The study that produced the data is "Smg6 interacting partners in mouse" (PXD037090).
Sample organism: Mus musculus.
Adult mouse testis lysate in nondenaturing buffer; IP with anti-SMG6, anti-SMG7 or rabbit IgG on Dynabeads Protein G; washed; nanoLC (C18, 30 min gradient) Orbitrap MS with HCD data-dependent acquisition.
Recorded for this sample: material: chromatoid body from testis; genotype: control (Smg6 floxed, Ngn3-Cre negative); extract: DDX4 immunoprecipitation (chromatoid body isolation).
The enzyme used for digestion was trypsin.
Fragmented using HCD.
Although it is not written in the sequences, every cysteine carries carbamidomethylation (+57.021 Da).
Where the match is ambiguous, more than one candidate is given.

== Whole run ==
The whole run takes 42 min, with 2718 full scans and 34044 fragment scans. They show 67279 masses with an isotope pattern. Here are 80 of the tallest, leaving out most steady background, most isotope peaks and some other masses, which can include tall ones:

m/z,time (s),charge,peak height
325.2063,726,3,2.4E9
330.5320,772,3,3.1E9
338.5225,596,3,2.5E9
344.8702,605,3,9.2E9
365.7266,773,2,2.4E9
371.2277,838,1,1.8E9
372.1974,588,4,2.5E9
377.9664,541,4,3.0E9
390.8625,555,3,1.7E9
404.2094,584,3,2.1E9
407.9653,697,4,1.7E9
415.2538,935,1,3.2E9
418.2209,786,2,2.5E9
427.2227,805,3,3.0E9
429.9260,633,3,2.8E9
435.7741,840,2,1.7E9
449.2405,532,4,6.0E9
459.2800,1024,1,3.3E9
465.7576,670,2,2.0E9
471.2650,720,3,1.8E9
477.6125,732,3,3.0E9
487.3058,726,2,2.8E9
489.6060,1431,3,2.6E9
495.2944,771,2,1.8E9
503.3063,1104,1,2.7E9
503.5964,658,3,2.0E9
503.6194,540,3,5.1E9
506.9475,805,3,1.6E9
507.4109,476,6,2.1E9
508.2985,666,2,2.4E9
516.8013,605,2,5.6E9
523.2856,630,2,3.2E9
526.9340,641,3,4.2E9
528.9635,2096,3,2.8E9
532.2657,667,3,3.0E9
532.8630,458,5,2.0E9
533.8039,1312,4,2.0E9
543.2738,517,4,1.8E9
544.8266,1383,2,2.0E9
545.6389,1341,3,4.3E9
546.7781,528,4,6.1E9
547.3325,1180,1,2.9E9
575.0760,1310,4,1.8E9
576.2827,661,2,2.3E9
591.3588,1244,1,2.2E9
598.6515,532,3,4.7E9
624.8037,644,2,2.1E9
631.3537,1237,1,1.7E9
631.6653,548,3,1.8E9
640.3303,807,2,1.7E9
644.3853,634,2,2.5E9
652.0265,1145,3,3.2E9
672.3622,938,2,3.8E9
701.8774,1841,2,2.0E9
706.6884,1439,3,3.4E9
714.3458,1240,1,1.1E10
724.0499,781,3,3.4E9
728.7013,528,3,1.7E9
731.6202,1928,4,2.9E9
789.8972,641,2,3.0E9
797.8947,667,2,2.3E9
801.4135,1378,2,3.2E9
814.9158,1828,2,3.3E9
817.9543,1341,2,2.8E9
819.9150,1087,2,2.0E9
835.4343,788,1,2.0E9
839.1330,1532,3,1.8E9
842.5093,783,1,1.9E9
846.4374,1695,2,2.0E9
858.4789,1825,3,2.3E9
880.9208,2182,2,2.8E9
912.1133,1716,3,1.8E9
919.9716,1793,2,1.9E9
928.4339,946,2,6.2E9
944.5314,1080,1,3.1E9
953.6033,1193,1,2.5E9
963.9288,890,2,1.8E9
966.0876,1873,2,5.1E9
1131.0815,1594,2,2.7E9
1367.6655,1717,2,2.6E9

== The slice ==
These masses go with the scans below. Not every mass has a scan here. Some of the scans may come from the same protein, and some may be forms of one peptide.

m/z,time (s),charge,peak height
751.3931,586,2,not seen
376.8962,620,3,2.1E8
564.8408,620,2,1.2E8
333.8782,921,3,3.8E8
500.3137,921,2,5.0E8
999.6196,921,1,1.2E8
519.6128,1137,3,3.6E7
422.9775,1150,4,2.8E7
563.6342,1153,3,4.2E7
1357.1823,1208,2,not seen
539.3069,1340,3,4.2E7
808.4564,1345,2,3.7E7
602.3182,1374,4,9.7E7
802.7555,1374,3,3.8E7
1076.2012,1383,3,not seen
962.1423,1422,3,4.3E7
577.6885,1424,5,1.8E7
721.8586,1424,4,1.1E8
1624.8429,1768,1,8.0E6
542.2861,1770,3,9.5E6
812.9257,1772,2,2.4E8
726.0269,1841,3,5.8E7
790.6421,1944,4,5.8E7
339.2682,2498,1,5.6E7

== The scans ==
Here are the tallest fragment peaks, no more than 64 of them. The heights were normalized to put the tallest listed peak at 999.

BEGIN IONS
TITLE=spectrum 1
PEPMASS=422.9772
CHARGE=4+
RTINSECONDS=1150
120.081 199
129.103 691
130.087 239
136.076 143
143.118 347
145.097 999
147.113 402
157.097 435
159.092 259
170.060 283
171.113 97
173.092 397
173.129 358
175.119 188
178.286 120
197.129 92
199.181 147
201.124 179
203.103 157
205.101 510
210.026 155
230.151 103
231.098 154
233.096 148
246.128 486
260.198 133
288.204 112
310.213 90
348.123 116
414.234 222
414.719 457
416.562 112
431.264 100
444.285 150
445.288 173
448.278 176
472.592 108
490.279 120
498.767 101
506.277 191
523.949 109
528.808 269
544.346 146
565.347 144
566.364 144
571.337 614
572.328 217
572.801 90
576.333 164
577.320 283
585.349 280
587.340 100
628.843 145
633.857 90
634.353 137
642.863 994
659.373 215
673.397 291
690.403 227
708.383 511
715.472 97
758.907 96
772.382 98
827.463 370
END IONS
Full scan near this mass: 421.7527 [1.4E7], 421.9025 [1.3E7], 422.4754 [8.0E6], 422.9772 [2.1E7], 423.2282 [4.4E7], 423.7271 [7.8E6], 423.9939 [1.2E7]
Peak identities:
147.113,y1
260.198,y2
448.278,y4
577.320,y5
690.403,y6
827.463,y7
414.234,y7++
528.808,y9++
585.349,y10++
642.863,y11++
708.383,y12++
472.592,y12+++
758.907,y13++
506.277,y13+++
173.092,b2
129.103,y1-H2O
130.087,y1-NH3
633.857,y11-H2O++
634.353,y11-NH3++
145.097,a2
205.101,internal TM-CO
230.151,internal TK
233.096,internal TM
348.123,internal TMD
Best hit: TATMDLTKHLESTLK, probability 99%
Protein: Serine/threonine-protein kinase 31 (Stk31, Q99MW1)

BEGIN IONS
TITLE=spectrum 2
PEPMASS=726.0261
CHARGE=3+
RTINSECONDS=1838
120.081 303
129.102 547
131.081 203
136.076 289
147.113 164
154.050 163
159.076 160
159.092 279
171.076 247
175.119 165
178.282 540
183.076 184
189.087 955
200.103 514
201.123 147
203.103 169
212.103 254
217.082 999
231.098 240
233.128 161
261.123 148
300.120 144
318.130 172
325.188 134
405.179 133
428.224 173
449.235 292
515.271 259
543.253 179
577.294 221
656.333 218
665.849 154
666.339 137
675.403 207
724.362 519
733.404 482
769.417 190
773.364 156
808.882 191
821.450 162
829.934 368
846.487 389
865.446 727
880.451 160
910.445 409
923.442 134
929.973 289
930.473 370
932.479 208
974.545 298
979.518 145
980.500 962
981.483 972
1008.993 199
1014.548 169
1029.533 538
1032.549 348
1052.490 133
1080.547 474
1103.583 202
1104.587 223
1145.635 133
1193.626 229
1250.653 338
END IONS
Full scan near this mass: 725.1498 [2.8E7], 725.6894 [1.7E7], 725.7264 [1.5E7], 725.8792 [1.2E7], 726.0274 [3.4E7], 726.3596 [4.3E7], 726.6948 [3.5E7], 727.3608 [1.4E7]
Peak identities:
147.113,y1
449.235,y4
577.294,y5
724.362,y6
910.445,y7
981.483,y8
1080.547,y9
1193.626,y10
665.849,y11++
829.934,y14++
929.973,y16++
980.500,y17++
217.082,b2
318.130,b3
129.102,y1-H2O
300.120,b3-H2O
189.087,a2
131.081,internal AS-CO
159.076,internal AS
201.123,internal SL
203.103,internal ET-CO
231.098,internal ET
120.081,imm F
159.092,imm W
930.473,y16++ isotope
Best hit: SETEASLQHLVAWFQSSQK, probability 99%
Protein: Serine/threonine-protein kinase 31 (Stk31, Q99MW1)

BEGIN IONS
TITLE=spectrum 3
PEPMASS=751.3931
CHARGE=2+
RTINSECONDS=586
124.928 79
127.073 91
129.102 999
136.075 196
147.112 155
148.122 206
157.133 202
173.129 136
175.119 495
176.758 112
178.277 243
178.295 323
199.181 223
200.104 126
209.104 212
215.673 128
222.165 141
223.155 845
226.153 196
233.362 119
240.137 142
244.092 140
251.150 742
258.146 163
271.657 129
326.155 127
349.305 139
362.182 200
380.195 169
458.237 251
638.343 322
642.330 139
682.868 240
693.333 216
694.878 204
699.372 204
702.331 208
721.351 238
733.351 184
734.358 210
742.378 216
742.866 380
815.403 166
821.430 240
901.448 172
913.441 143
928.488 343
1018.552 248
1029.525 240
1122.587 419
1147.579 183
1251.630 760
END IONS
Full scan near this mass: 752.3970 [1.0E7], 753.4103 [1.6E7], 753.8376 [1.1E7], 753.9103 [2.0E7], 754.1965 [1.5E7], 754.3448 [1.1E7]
Peak identities:
175.119,y1
693.333,y6
821.430,y7
1122.587,y10
1251.630,y11
682.868,y12++
251.150,b2
380.195,b3
362.182,b3-H2O
223.155,a2
742.378,p-H2O++
742.866,p-NH3++
258.146,internal VGT
Best hit: HLESTLKTCVGTR, probability 99%
Protein: Serine/threonine-protein kinase 31 (Stk31, Q99MW1)

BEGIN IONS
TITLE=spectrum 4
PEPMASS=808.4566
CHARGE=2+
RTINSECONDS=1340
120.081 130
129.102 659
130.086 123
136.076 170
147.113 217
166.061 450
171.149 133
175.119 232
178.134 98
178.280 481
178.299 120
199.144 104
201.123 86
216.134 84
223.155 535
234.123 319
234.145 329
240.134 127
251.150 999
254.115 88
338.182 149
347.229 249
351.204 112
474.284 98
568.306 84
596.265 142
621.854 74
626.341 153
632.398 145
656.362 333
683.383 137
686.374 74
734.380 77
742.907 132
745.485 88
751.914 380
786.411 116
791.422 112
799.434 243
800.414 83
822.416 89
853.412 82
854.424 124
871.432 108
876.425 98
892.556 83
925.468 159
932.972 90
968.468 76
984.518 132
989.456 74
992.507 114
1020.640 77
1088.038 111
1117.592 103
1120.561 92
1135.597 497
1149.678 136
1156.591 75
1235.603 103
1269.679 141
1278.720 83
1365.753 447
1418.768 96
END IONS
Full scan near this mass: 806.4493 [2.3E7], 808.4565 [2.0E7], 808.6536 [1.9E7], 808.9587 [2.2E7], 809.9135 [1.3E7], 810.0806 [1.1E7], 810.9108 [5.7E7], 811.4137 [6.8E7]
Peak identities:
147.113,y1
234.145,y2
347.229,y3
632.398,y6
745.485,y7
892.556,y8
1020.640,y9
1149.678,y10
1278.720,y11
1365.753,y12
683.383,y12++
751.914,y13++
251.150,b2
338.182,b3
596.265,b5
871.432,b7
984.518,b8
1156.591,b10
1269.679,b11
129.102,y1-H2O
130.086,y1-NH3
216.134,y2-H2O
742.907,y13-H2O++
853.412,b7-H2O
626.341,b11-H2O++
223.155,a2
201.123,internal LS
120.081,imm F
Best hit: IHSEEKFIATLLSK, probability 99%
Protein: Serine/threonine-protein kinase 31 (Stk31, Q99MW1)

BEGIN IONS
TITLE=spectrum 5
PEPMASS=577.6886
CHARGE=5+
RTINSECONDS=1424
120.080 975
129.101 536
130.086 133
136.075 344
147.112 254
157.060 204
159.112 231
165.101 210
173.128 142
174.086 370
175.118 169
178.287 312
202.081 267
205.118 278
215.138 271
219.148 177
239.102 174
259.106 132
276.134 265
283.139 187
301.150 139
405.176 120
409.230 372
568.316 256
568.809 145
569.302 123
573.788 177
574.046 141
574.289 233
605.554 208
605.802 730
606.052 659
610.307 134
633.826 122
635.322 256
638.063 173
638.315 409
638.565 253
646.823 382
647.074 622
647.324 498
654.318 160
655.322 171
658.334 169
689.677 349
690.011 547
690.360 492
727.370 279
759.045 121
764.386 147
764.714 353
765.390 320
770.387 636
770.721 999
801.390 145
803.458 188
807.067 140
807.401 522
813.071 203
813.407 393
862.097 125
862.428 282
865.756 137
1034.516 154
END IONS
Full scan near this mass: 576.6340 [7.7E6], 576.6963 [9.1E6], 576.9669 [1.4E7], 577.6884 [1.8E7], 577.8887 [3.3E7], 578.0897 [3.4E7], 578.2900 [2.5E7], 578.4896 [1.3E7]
Peak identities:
147.112,y1
803.458,y7
635.322,y15+++
689.677,y16+++
727.370,y17+++
770.387,y18+++
813.071,y19+++
862.097,y20+++
202.081,b2
301.150,b3
129.101,y1-H2O
130.086,y1-NH3
283.139,b3-H2O
801.390,b7-NH3
174.086,a2
574.289,p-NH3^5
405.176,internal FQE
120.080,imm F
136.075,imm Y
690.011,y16+++ isotope
770.721,y18+++ isotope
813.407,y19+++ isotope
862.428,y20+++ isotope
Best hit: NSVFQEIYHEREEYEKLNSLTQK, probability 90%
Protein: Serine/threonine-protein kinase 31 (Stk31, Q99MW1)

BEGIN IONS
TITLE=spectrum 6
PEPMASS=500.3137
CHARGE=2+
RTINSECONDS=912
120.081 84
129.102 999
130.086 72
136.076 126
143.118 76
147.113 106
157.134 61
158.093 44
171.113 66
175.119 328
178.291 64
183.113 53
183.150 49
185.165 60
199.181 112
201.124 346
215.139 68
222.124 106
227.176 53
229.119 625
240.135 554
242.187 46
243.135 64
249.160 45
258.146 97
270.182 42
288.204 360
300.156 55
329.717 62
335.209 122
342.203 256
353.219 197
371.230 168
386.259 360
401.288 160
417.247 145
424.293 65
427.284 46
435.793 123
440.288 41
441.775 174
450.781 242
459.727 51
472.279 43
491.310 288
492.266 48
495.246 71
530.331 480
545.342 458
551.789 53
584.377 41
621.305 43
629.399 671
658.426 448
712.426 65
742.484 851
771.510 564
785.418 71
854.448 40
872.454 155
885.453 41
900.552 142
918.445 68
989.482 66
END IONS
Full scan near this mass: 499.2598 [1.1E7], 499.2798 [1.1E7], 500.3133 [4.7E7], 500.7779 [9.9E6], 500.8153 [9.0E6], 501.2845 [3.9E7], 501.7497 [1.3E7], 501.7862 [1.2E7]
Peak identities:
175.119,y1
288.204,y2
417.247,y3
545.342,y4
658.426,y5
329.717,y5++
771.510,y6
386.259,y6++
900.552,y7
450.781,y7++
229.119,b2
342.203,b3
712.426,b6
158.093,y1-NH3
441.775,y7-H2O++
201.124,a2
491.310,p-H2O++
199.181,internal LL-CO
215.139,internal EL-CO
227.176,internal LL
240.135,internal KE-H2O
242.187,internal LK
243.135,internal EL
258.146,internal KE
353.219,internal LKE-H2O
371.230,internal LKE
Best hit: VELLKEIR, probability 99%
Protein: Serine/threonine-protein kinase 31 (Stk31, Q99MW1)

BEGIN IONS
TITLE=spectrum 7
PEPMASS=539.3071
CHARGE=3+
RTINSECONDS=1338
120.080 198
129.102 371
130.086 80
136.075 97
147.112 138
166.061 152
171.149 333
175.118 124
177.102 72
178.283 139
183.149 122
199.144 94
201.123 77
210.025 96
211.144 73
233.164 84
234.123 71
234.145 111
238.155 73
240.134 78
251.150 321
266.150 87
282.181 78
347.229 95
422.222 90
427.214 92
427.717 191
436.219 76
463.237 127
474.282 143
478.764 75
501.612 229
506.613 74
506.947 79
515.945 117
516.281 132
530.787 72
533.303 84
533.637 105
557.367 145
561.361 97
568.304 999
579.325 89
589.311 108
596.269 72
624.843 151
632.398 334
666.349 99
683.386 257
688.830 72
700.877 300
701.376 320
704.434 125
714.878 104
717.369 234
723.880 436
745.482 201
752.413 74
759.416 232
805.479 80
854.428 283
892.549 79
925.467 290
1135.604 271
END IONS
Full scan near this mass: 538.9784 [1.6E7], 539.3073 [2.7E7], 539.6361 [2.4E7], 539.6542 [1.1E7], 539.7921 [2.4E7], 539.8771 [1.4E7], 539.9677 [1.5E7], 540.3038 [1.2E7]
The same neutral mass as scan 4, at another charge and at about the same time. Recurring here: scan 4's b5, y1, y2, y3, y6, y7, y8 and y12++.
Peak identities:
147.112,y1
234.145,y2
347.229,y3
561.361,y5
632.398,y6
745.482,y7
892.549,y8
683.386,y12++
501.612,y13+++
251.150,b2
596.269,b5
436.219,b7++
129.102,y1-H2O
130.086,y1-NH3
427.214,b7-H2O++
533.303,p-H2O+++
120.080,imm F
533.637,p-H2O+++ isotope
Best hit: IHSEEKFIATLLSK, probability 99%
Protein: Serine/threonine-protein kinase 31 (Stk31, Q99MW1)

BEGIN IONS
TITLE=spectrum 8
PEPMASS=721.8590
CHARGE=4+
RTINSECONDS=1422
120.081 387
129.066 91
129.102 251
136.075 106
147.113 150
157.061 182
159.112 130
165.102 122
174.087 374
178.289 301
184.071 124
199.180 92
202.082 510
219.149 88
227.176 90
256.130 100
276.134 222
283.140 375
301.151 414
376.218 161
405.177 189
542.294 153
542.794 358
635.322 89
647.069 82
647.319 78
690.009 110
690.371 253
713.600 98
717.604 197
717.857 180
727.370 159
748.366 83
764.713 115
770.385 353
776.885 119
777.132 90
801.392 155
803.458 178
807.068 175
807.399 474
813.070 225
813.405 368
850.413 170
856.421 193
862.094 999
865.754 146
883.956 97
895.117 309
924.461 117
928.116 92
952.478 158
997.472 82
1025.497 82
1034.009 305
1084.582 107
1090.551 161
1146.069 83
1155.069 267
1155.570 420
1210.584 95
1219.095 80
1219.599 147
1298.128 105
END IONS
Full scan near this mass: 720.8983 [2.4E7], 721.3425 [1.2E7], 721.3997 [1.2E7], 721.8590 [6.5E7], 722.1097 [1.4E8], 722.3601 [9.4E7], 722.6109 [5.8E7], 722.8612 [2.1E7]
Same neutral mass as scan 5, in a different charge state and at about the same time. Shared peaks include scan 5's b3, y1, y7, y15+++, y17+++, y18+++, y19+++ and y20+++.
Peak identities:
147.113,y1
376.218,y3
690.371,y6
803.458,y7
883.956,y14++
952.478,y15++
635.322,y15+++
1034.009,y16++
1090.551,y17++
727.370,y17+++
1155.069,y18++
770.385,y18+++
1219.095,y19++
813.070,y19+++
862.094,y20+++
895.117,y21+++
202.082,b2
301.151,b3
129.102,y1-H2O
1025.497,y16-NH3++
1146.069,y18-H2O++
1210.584,y19-NH3++
184.071,b2-H2O
283.140,b3-H2O
174.087,a2
717.604,p-NH3++++
276.134,internal FQ
405.177,internal FQE
120.081,imm F
136.075,imm Y
717.857,p-NH3++++ isotope
813.405,y19+++ isotope
1155.570,y18++ isotope
1219.599,y19++ isotope
Best hit: NSVFQEIYHEREEYEKLNSLTQK, probability 99%
Protein: Serine/threonine-protein kinase 31 (Stk31, Q99MW1)

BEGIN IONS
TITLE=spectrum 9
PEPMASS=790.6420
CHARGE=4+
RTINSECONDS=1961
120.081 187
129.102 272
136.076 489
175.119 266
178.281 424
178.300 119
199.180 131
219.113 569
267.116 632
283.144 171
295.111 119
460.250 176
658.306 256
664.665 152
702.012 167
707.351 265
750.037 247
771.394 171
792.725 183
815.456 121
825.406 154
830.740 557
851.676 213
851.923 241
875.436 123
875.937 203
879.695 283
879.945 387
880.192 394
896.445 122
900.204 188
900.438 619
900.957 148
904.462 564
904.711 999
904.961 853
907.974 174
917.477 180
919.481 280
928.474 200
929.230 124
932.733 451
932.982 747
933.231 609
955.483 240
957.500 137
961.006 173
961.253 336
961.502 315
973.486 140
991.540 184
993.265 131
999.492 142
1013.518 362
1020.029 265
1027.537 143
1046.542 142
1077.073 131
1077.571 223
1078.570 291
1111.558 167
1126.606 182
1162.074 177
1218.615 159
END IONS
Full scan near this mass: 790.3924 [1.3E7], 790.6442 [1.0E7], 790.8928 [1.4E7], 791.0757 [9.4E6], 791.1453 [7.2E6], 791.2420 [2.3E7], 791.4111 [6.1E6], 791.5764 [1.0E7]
Peak identities:
919.481,y8
460.250,y8++
1111.558,y19++
1162.074,y20++
1218.615,y21++
917.477,y25+++
955.483,y26+++
295.111,b2
129.102,y1-H2O
267.116,a2
136.076,imm Y
Best hit: YMNSGGLLTMSLERDLLDTEPMKELSSK at M+1, probability 60%
Protein: Serine/threonine-protein kinase 31 (Stk31, Q99MW1), if the peptide is right

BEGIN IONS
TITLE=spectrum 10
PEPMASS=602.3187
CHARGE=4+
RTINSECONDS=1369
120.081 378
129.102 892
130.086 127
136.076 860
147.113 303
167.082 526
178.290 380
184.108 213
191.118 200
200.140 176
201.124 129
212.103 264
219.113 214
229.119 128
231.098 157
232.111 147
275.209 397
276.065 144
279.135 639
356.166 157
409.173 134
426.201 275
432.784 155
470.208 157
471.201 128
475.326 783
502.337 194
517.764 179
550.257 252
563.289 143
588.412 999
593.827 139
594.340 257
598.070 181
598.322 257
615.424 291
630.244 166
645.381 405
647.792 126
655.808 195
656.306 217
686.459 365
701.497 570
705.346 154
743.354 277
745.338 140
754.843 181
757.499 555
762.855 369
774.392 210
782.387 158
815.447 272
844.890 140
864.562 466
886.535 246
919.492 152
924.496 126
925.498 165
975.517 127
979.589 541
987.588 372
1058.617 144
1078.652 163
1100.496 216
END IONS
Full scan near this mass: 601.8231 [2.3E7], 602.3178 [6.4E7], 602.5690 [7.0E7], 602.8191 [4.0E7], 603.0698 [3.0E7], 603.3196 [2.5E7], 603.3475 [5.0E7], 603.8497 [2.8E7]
Peak identities:
147.113,y1
275.209,y2
475.326,y4
588.412,y5
701.497,y6
864.562,y7
432.784,y7++
979.589,y8
1078.652,y9
645.381,y11++
129.102,y1-H2O
130.086,y1-NH3
356.166,b3-NH3
470.208,b4-H2O
630.244,b5-H2O
1100.496,b9-NH3
550.257,b9-H2O++
655.808,b11-H2O++
705.346,b12-H2O++
762.855,b13-H2O++
232.111,a2
598.070,p-NH3++++
184.108,internal NP-CO
201.124,internal LS
212.103,internal NP
229.119,internal ID
276.065,internal DC
426.201,internal PNVD
136.076,imm Y
598.322,p-NH3++++ isotope
656.306,b11-H2O++ isotope
Best hit: QMIDCLNKNPNVDYLLSIKK, probability 90%
Protein: Serine/threonine-protein kinase 31 (Stk31, Q99MW1)

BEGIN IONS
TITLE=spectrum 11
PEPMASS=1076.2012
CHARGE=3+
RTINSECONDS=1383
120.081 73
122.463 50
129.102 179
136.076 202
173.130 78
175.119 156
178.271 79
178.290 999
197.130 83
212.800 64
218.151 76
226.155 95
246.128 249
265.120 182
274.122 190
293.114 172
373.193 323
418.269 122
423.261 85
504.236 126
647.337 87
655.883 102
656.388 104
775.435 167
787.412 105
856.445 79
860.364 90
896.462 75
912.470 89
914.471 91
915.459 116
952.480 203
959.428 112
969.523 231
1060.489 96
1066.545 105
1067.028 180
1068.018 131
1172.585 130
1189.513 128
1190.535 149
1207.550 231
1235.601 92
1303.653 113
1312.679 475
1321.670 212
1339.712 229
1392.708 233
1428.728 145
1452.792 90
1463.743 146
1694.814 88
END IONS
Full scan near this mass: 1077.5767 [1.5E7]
Peak identities:
218.151,y2
418.269,y4
775.435,y8
1321.670,y13
1392.708,y14
1463.743,y15
293.114,b2
860.364,b8
959.428,b9
1060.489,b10
1207.550,b11
952.480,b18++
129.102,y1-H2O
1303.653,y13-H2O
1189.513,b11-H2O
1190.535,b11-NH3
265.120,a2
120.081,imm F
136.076,imm Y
Best hit: YETSAGNHVTFPKESLAAGDFNLGSNVSLAK at M+2, probability 90%
Protein: Serine/threonine-protein kinase 31 (Stk31, Q99MW1)

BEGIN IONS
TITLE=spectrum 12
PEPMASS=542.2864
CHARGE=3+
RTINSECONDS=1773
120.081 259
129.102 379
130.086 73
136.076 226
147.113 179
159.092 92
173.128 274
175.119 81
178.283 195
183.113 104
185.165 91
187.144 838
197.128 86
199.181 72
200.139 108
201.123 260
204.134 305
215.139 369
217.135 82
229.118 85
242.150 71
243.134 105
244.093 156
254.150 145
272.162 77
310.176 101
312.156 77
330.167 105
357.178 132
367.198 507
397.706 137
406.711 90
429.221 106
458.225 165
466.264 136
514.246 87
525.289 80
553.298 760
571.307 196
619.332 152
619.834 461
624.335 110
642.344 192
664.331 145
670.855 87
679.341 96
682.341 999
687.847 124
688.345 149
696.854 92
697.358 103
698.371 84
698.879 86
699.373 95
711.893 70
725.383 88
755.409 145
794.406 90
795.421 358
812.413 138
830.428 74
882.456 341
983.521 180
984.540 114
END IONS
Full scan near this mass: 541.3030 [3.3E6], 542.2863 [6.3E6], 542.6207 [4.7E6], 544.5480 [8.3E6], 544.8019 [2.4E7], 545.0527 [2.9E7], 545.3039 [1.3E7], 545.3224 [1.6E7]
Peak identities:
147.113,y1
204.134,y2
367.198,y3
466.264,y4
553.298,y5
682.341,y6
795.421,y7
882.456,y8
215.139,b2
458.225,b4
571.307,b5
642.344,b6
830.428,b8
129.102,y1-H2O
130.086,y1-NH3
664.331,y6-H2O
696.854,y13-H2O++
197.128,b2-H2O
624.335,b6-H2O
725.383,b7-H2O
812.413,b8-H2O
187.144,a2
173.128,internal SL-CO
183.113,internal SL-H2O
201.123,internal SL
229.118,internal DL
242.150,internal LQ
243.134,internal LE
244.093,internal QD
312.156,internal SLE-H2O
330.167,internal SLE
357.178,internal LQD
136.076,imm Y
697.358,y13-H2O++ isotope
Best hit: TLQDLATSLESVYGK, probability 98%
Protein: Serine/threonine-protein kinase 31 (Stk31, Q99MW1)

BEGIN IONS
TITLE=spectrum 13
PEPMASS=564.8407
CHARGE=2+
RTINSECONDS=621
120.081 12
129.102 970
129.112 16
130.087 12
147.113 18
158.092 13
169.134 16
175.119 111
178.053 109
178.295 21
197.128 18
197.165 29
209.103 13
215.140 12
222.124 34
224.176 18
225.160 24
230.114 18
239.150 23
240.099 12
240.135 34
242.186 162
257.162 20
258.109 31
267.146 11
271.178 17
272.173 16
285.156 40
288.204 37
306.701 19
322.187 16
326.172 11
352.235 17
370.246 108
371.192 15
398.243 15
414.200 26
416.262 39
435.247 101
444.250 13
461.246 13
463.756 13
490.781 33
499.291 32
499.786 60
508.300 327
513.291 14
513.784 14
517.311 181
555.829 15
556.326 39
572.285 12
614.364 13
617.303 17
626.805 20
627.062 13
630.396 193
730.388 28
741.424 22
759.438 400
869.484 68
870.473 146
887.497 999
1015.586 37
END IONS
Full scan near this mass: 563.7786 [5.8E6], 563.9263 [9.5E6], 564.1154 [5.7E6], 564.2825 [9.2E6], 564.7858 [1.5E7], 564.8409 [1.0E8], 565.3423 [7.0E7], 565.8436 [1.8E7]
Peak identities:
175.119,y1
288.204,y2
416.262,y3
517.311,y4
630.396,y5
759.438,y6
887.497,y7
444.250,y7++
1015.586,y8
508.300,y8++
242.186,b2
370.246,b3
499.291,b4
158.092,y1-NH3
271.178,y2-NH3
741.424,y6-H2O
869.484,y7-H2O
870.473,y7-NH3
435.247,y7-H2O++
499.786,y8-NH3++
224.176,b2-H2O
225.160,b2-NH3
352.235,b3-H2O
556.326,p-NH3++
197.128,internal IT-H2O
215.140,internal IT
230.114,internal TQ
240.099,internal QE-H2O
257.162,internal KQ
258.109,internal QE
371.192,internal QEI
Best hit: IKQEITQLR, probability 99%
Protein: Serine/threonine-protein kinase 31 (Stk31, Q99MW1)

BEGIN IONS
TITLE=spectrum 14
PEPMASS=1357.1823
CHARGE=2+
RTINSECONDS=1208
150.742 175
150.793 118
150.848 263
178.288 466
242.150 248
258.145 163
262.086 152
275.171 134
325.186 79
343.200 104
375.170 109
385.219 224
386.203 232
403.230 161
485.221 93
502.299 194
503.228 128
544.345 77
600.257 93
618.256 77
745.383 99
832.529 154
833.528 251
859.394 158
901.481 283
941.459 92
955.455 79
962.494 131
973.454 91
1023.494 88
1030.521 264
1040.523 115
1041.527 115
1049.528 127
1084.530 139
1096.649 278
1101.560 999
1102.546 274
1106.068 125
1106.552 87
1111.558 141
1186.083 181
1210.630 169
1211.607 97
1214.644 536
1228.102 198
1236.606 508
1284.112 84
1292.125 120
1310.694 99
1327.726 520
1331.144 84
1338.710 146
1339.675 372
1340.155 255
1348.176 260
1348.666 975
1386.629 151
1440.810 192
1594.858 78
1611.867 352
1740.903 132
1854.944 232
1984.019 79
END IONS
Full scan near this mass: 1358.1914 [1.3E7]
Peak identities:
275.171,y2
403.230,y3
502.299,y4
745.383,y6
901.481,y7
1030.521,y8
1101.560,y9
1214.644,y10
1327.726,y11
1440.810,y12
1611.867,y14
1740.903,y15
1854.944,y16
1984.019,y17
1049.528,y18++
1106.068,y19++
1186.083,y20++
1236.606,y21++
242.150,b2
343.200,b3
503.228,b4
859.394,b7
1386.629,b12
1284.112,b22++
258.145,y2-NH3
385.219,y3-H2O
386.203,y3-NH3
1084.530,y9-NH3
1310.694,y11-NH3
1594.858,y14-NH3
1040.523,y18-H2O++
1228.102,y21-NH3++
1292.125,y22-NH3++
325.186,b3-H2O
485.221,b4-H2O
1348.176,p-H2O++
1348.666,p-NH3++
262.086,internal TC
375.170,internal TCL
Best hit: IQTCLNENEGNILIAERNEVQQK, probability 99%
Protein: Serine/threonine-protein kinase 31 (Stk31, Q99MW1)

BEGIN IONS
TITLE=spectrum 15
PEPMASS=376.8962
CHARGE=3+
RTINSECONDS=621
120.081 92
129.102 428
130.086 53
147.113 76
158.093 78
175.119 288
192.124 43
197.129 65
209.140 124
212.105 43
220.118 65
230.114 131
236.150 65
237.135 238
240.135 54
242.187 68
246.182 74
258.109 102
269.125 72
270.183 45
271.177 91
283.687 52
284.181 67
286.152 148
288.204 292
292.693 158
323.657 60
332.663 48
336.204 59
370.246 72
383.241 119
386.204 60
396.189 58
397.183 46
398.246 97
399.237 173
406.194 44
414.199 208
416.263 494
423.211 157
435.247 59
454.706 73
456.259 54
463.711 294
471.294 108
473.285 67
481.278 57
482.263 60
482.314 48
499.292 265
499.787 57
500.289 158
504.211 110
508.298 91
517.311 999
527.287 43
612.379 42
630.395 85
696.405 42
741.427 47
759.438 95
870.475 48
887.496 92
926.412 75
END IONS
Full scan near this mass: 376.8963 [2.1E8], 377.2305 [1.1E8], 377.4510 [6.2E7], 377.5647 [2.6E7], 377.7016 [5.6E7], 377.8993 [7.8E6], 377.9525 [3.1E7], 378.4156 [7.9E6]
The same neutral mass as scan 13, at another charge and at about the same time. Shared peaks include scan 13's y1, y2, y3, y4, y5, y6, y7 and y8++.
Peak identities:
175.119,y1
288.204,y2
416.263,y3
517.311,y4
630.395,y5
759.438,y6
887.496,y7
508.298,y8++
242.187,b2
370.246,b3
499.292,b4
612.379,b5
158.093,y1-NH3
271.177,y2-NH3
399.237,y3-NH3
500.289,y4-NH3
741.427,y6-H2O
870.475,y7-NH3
435.247,y7-H2O++
499.787,y8-NH3++
481.278,b4-H2O
482.263,b4-NH3
471.294,a4
212.105,internal TQ-H2O
230.114,internal TQ
258.109,internal QE
386.204,internal KQE
Best hit: IKQEITQLR, probability 99%
Protein: Serine/threonine-protein kinase 31 (Stk31, Q99MW1)
Likely co-fragmented peptide: ERHPGSFDVVHVK (4+, m/z 377.45): y1 147.113, y2 246.182, b2 286.152, y3 383.241, b3 423.211, y6 696.405, b8 926.412

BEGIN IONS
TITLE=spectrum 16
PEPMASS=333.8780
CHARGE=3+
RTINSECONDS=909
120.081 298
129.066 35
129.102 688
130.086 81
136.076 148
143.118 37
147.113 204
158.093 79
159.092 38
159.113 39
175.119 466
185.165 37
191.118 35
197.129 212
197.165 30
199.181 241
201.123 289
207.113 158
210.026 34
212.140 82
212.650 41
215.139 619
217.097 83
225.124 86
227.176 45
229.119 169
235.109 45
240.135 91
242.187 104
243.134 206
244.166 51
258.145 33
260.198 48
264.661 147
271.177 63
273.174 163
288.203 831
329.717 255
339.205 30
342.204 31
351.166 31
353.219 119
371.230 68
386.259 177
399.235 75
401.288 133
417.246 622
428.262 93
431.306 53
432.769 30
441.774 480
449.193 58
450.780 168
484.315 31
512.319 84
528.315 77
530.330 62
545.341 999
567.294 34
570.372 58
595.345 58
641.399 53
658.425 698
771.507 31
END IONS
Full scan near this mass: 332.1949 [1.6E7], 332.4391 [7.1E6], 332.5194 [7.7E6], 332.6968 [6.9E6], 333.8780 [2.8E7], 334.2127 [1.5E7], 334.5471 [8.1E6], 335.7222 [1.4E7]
Same neutral mass as scan 6, at another charge and at about the same time. Recurring here: that scan's y2, y3, y4, y5, y5++, y6, y6++ and y7++.
Peak identities:
175.119,y1
288.203,y2
417.246,y3
545.341,y4
273.174,y4++
658.425,y5
329.717,y5++
771.507,y6
386.259,y6++
450.780,y7++
229.119,b2
342.204,b3
158.093,y1-NH3
271.177,y2-NH3
399.235,y3-H2O
528.315,y4-NH3
264.661,y4-NH3++
641.399,y5-NH3
441.774,y7-H2O++
201.123,a2
199.181,internal LL-CO
215.139,internal EL-CO
225.124,internal EL-H2O
227.176,internal LL
240.135,internal KE-H2O
242.187,internal LK
243.134,internal EL
258.145,internal KE
353.219,internal LKE-H2O
371.230,internal LKE
484.315,internal ELLK
Best hit: VELLKEIR, probability 99%
Protein: Serine/threonine-protein kinase 31 (Stk31, Q99MW1)

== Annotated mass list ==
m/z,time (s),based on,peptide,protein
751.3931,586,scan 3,HLESTLKTCVGTR,Stk31
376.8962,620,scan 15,IKQEITQLR,Stk31
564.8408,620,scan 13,IKQEITQLR,Stk31
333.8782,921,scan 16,VELLKEIR,Stk31
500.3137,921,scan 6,VELLKEIR,Stk31
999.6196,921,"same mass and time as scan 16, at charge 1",VELLKEIR,Stk31
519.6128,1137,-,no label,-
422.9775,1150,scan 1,TATMDLTKHLESTLK,Stk31
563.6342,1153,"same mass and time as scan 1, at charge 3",TATMDLTKHLESTLK,Stk31
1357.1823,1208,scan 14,IQTCLNENEGNILIAERNEVQQK,Stk31
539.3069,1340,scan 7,IHSEEKFIATLLSK,Stk31
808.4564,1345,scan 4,IHSEEKFIATLLSK,Stk31
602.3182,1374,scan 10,QMIDCLNKNPNVDYLLSIKK,Stk31
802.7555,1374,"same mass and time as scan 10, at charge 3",QMIDCLNKNPNVDYLLSIKK,Stk31
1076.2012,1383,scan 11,YETSAGNHVTFPKESLAAGDFNLGSNVSLAK at M+2,Stk31
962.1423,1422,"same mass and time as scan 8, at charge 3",NSVFQEIYHEREEYEKLNSLTQK,Stk31
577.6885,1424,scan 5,NSVFQEIYHEREEYEKLNSLTQK,Stk31
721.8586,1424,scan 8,NSVFQEIYHEREEYEKLNSLTQK,Stk31
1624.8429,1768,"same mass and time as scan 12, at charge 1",TLQDLATSLESVYGK,Stk31
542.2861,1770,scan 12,TLQDLATSLESVYGK,Stk31
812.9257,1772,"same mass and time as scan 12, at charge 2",TLQDLATSLESVYGK,Stk31
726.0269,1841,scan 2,SETEASLQHLVAWFQSSQK,Stk31
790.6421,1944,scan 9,YMNSGGLLTMSLERDLLDTEPMKELSSK at M+1 (uncertain),"Stk31, if the peptide is right"
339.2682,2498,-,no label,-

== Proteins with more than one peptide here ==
- Scans 1, 2, 3, 4, 5, 6, 7, 8, 10, 11, 12, 13, 14, 15 and 16: 11 peptides of Serine/threonine-protein kinase 31 (Stk31, Q99MW1). These scans cover residues 269-299, 343-363, 371-378, 425-447, 470-484, 515-533, 593-606, 616-635 and 668-699 of its 1018 residues. Scan 9 may belong here too.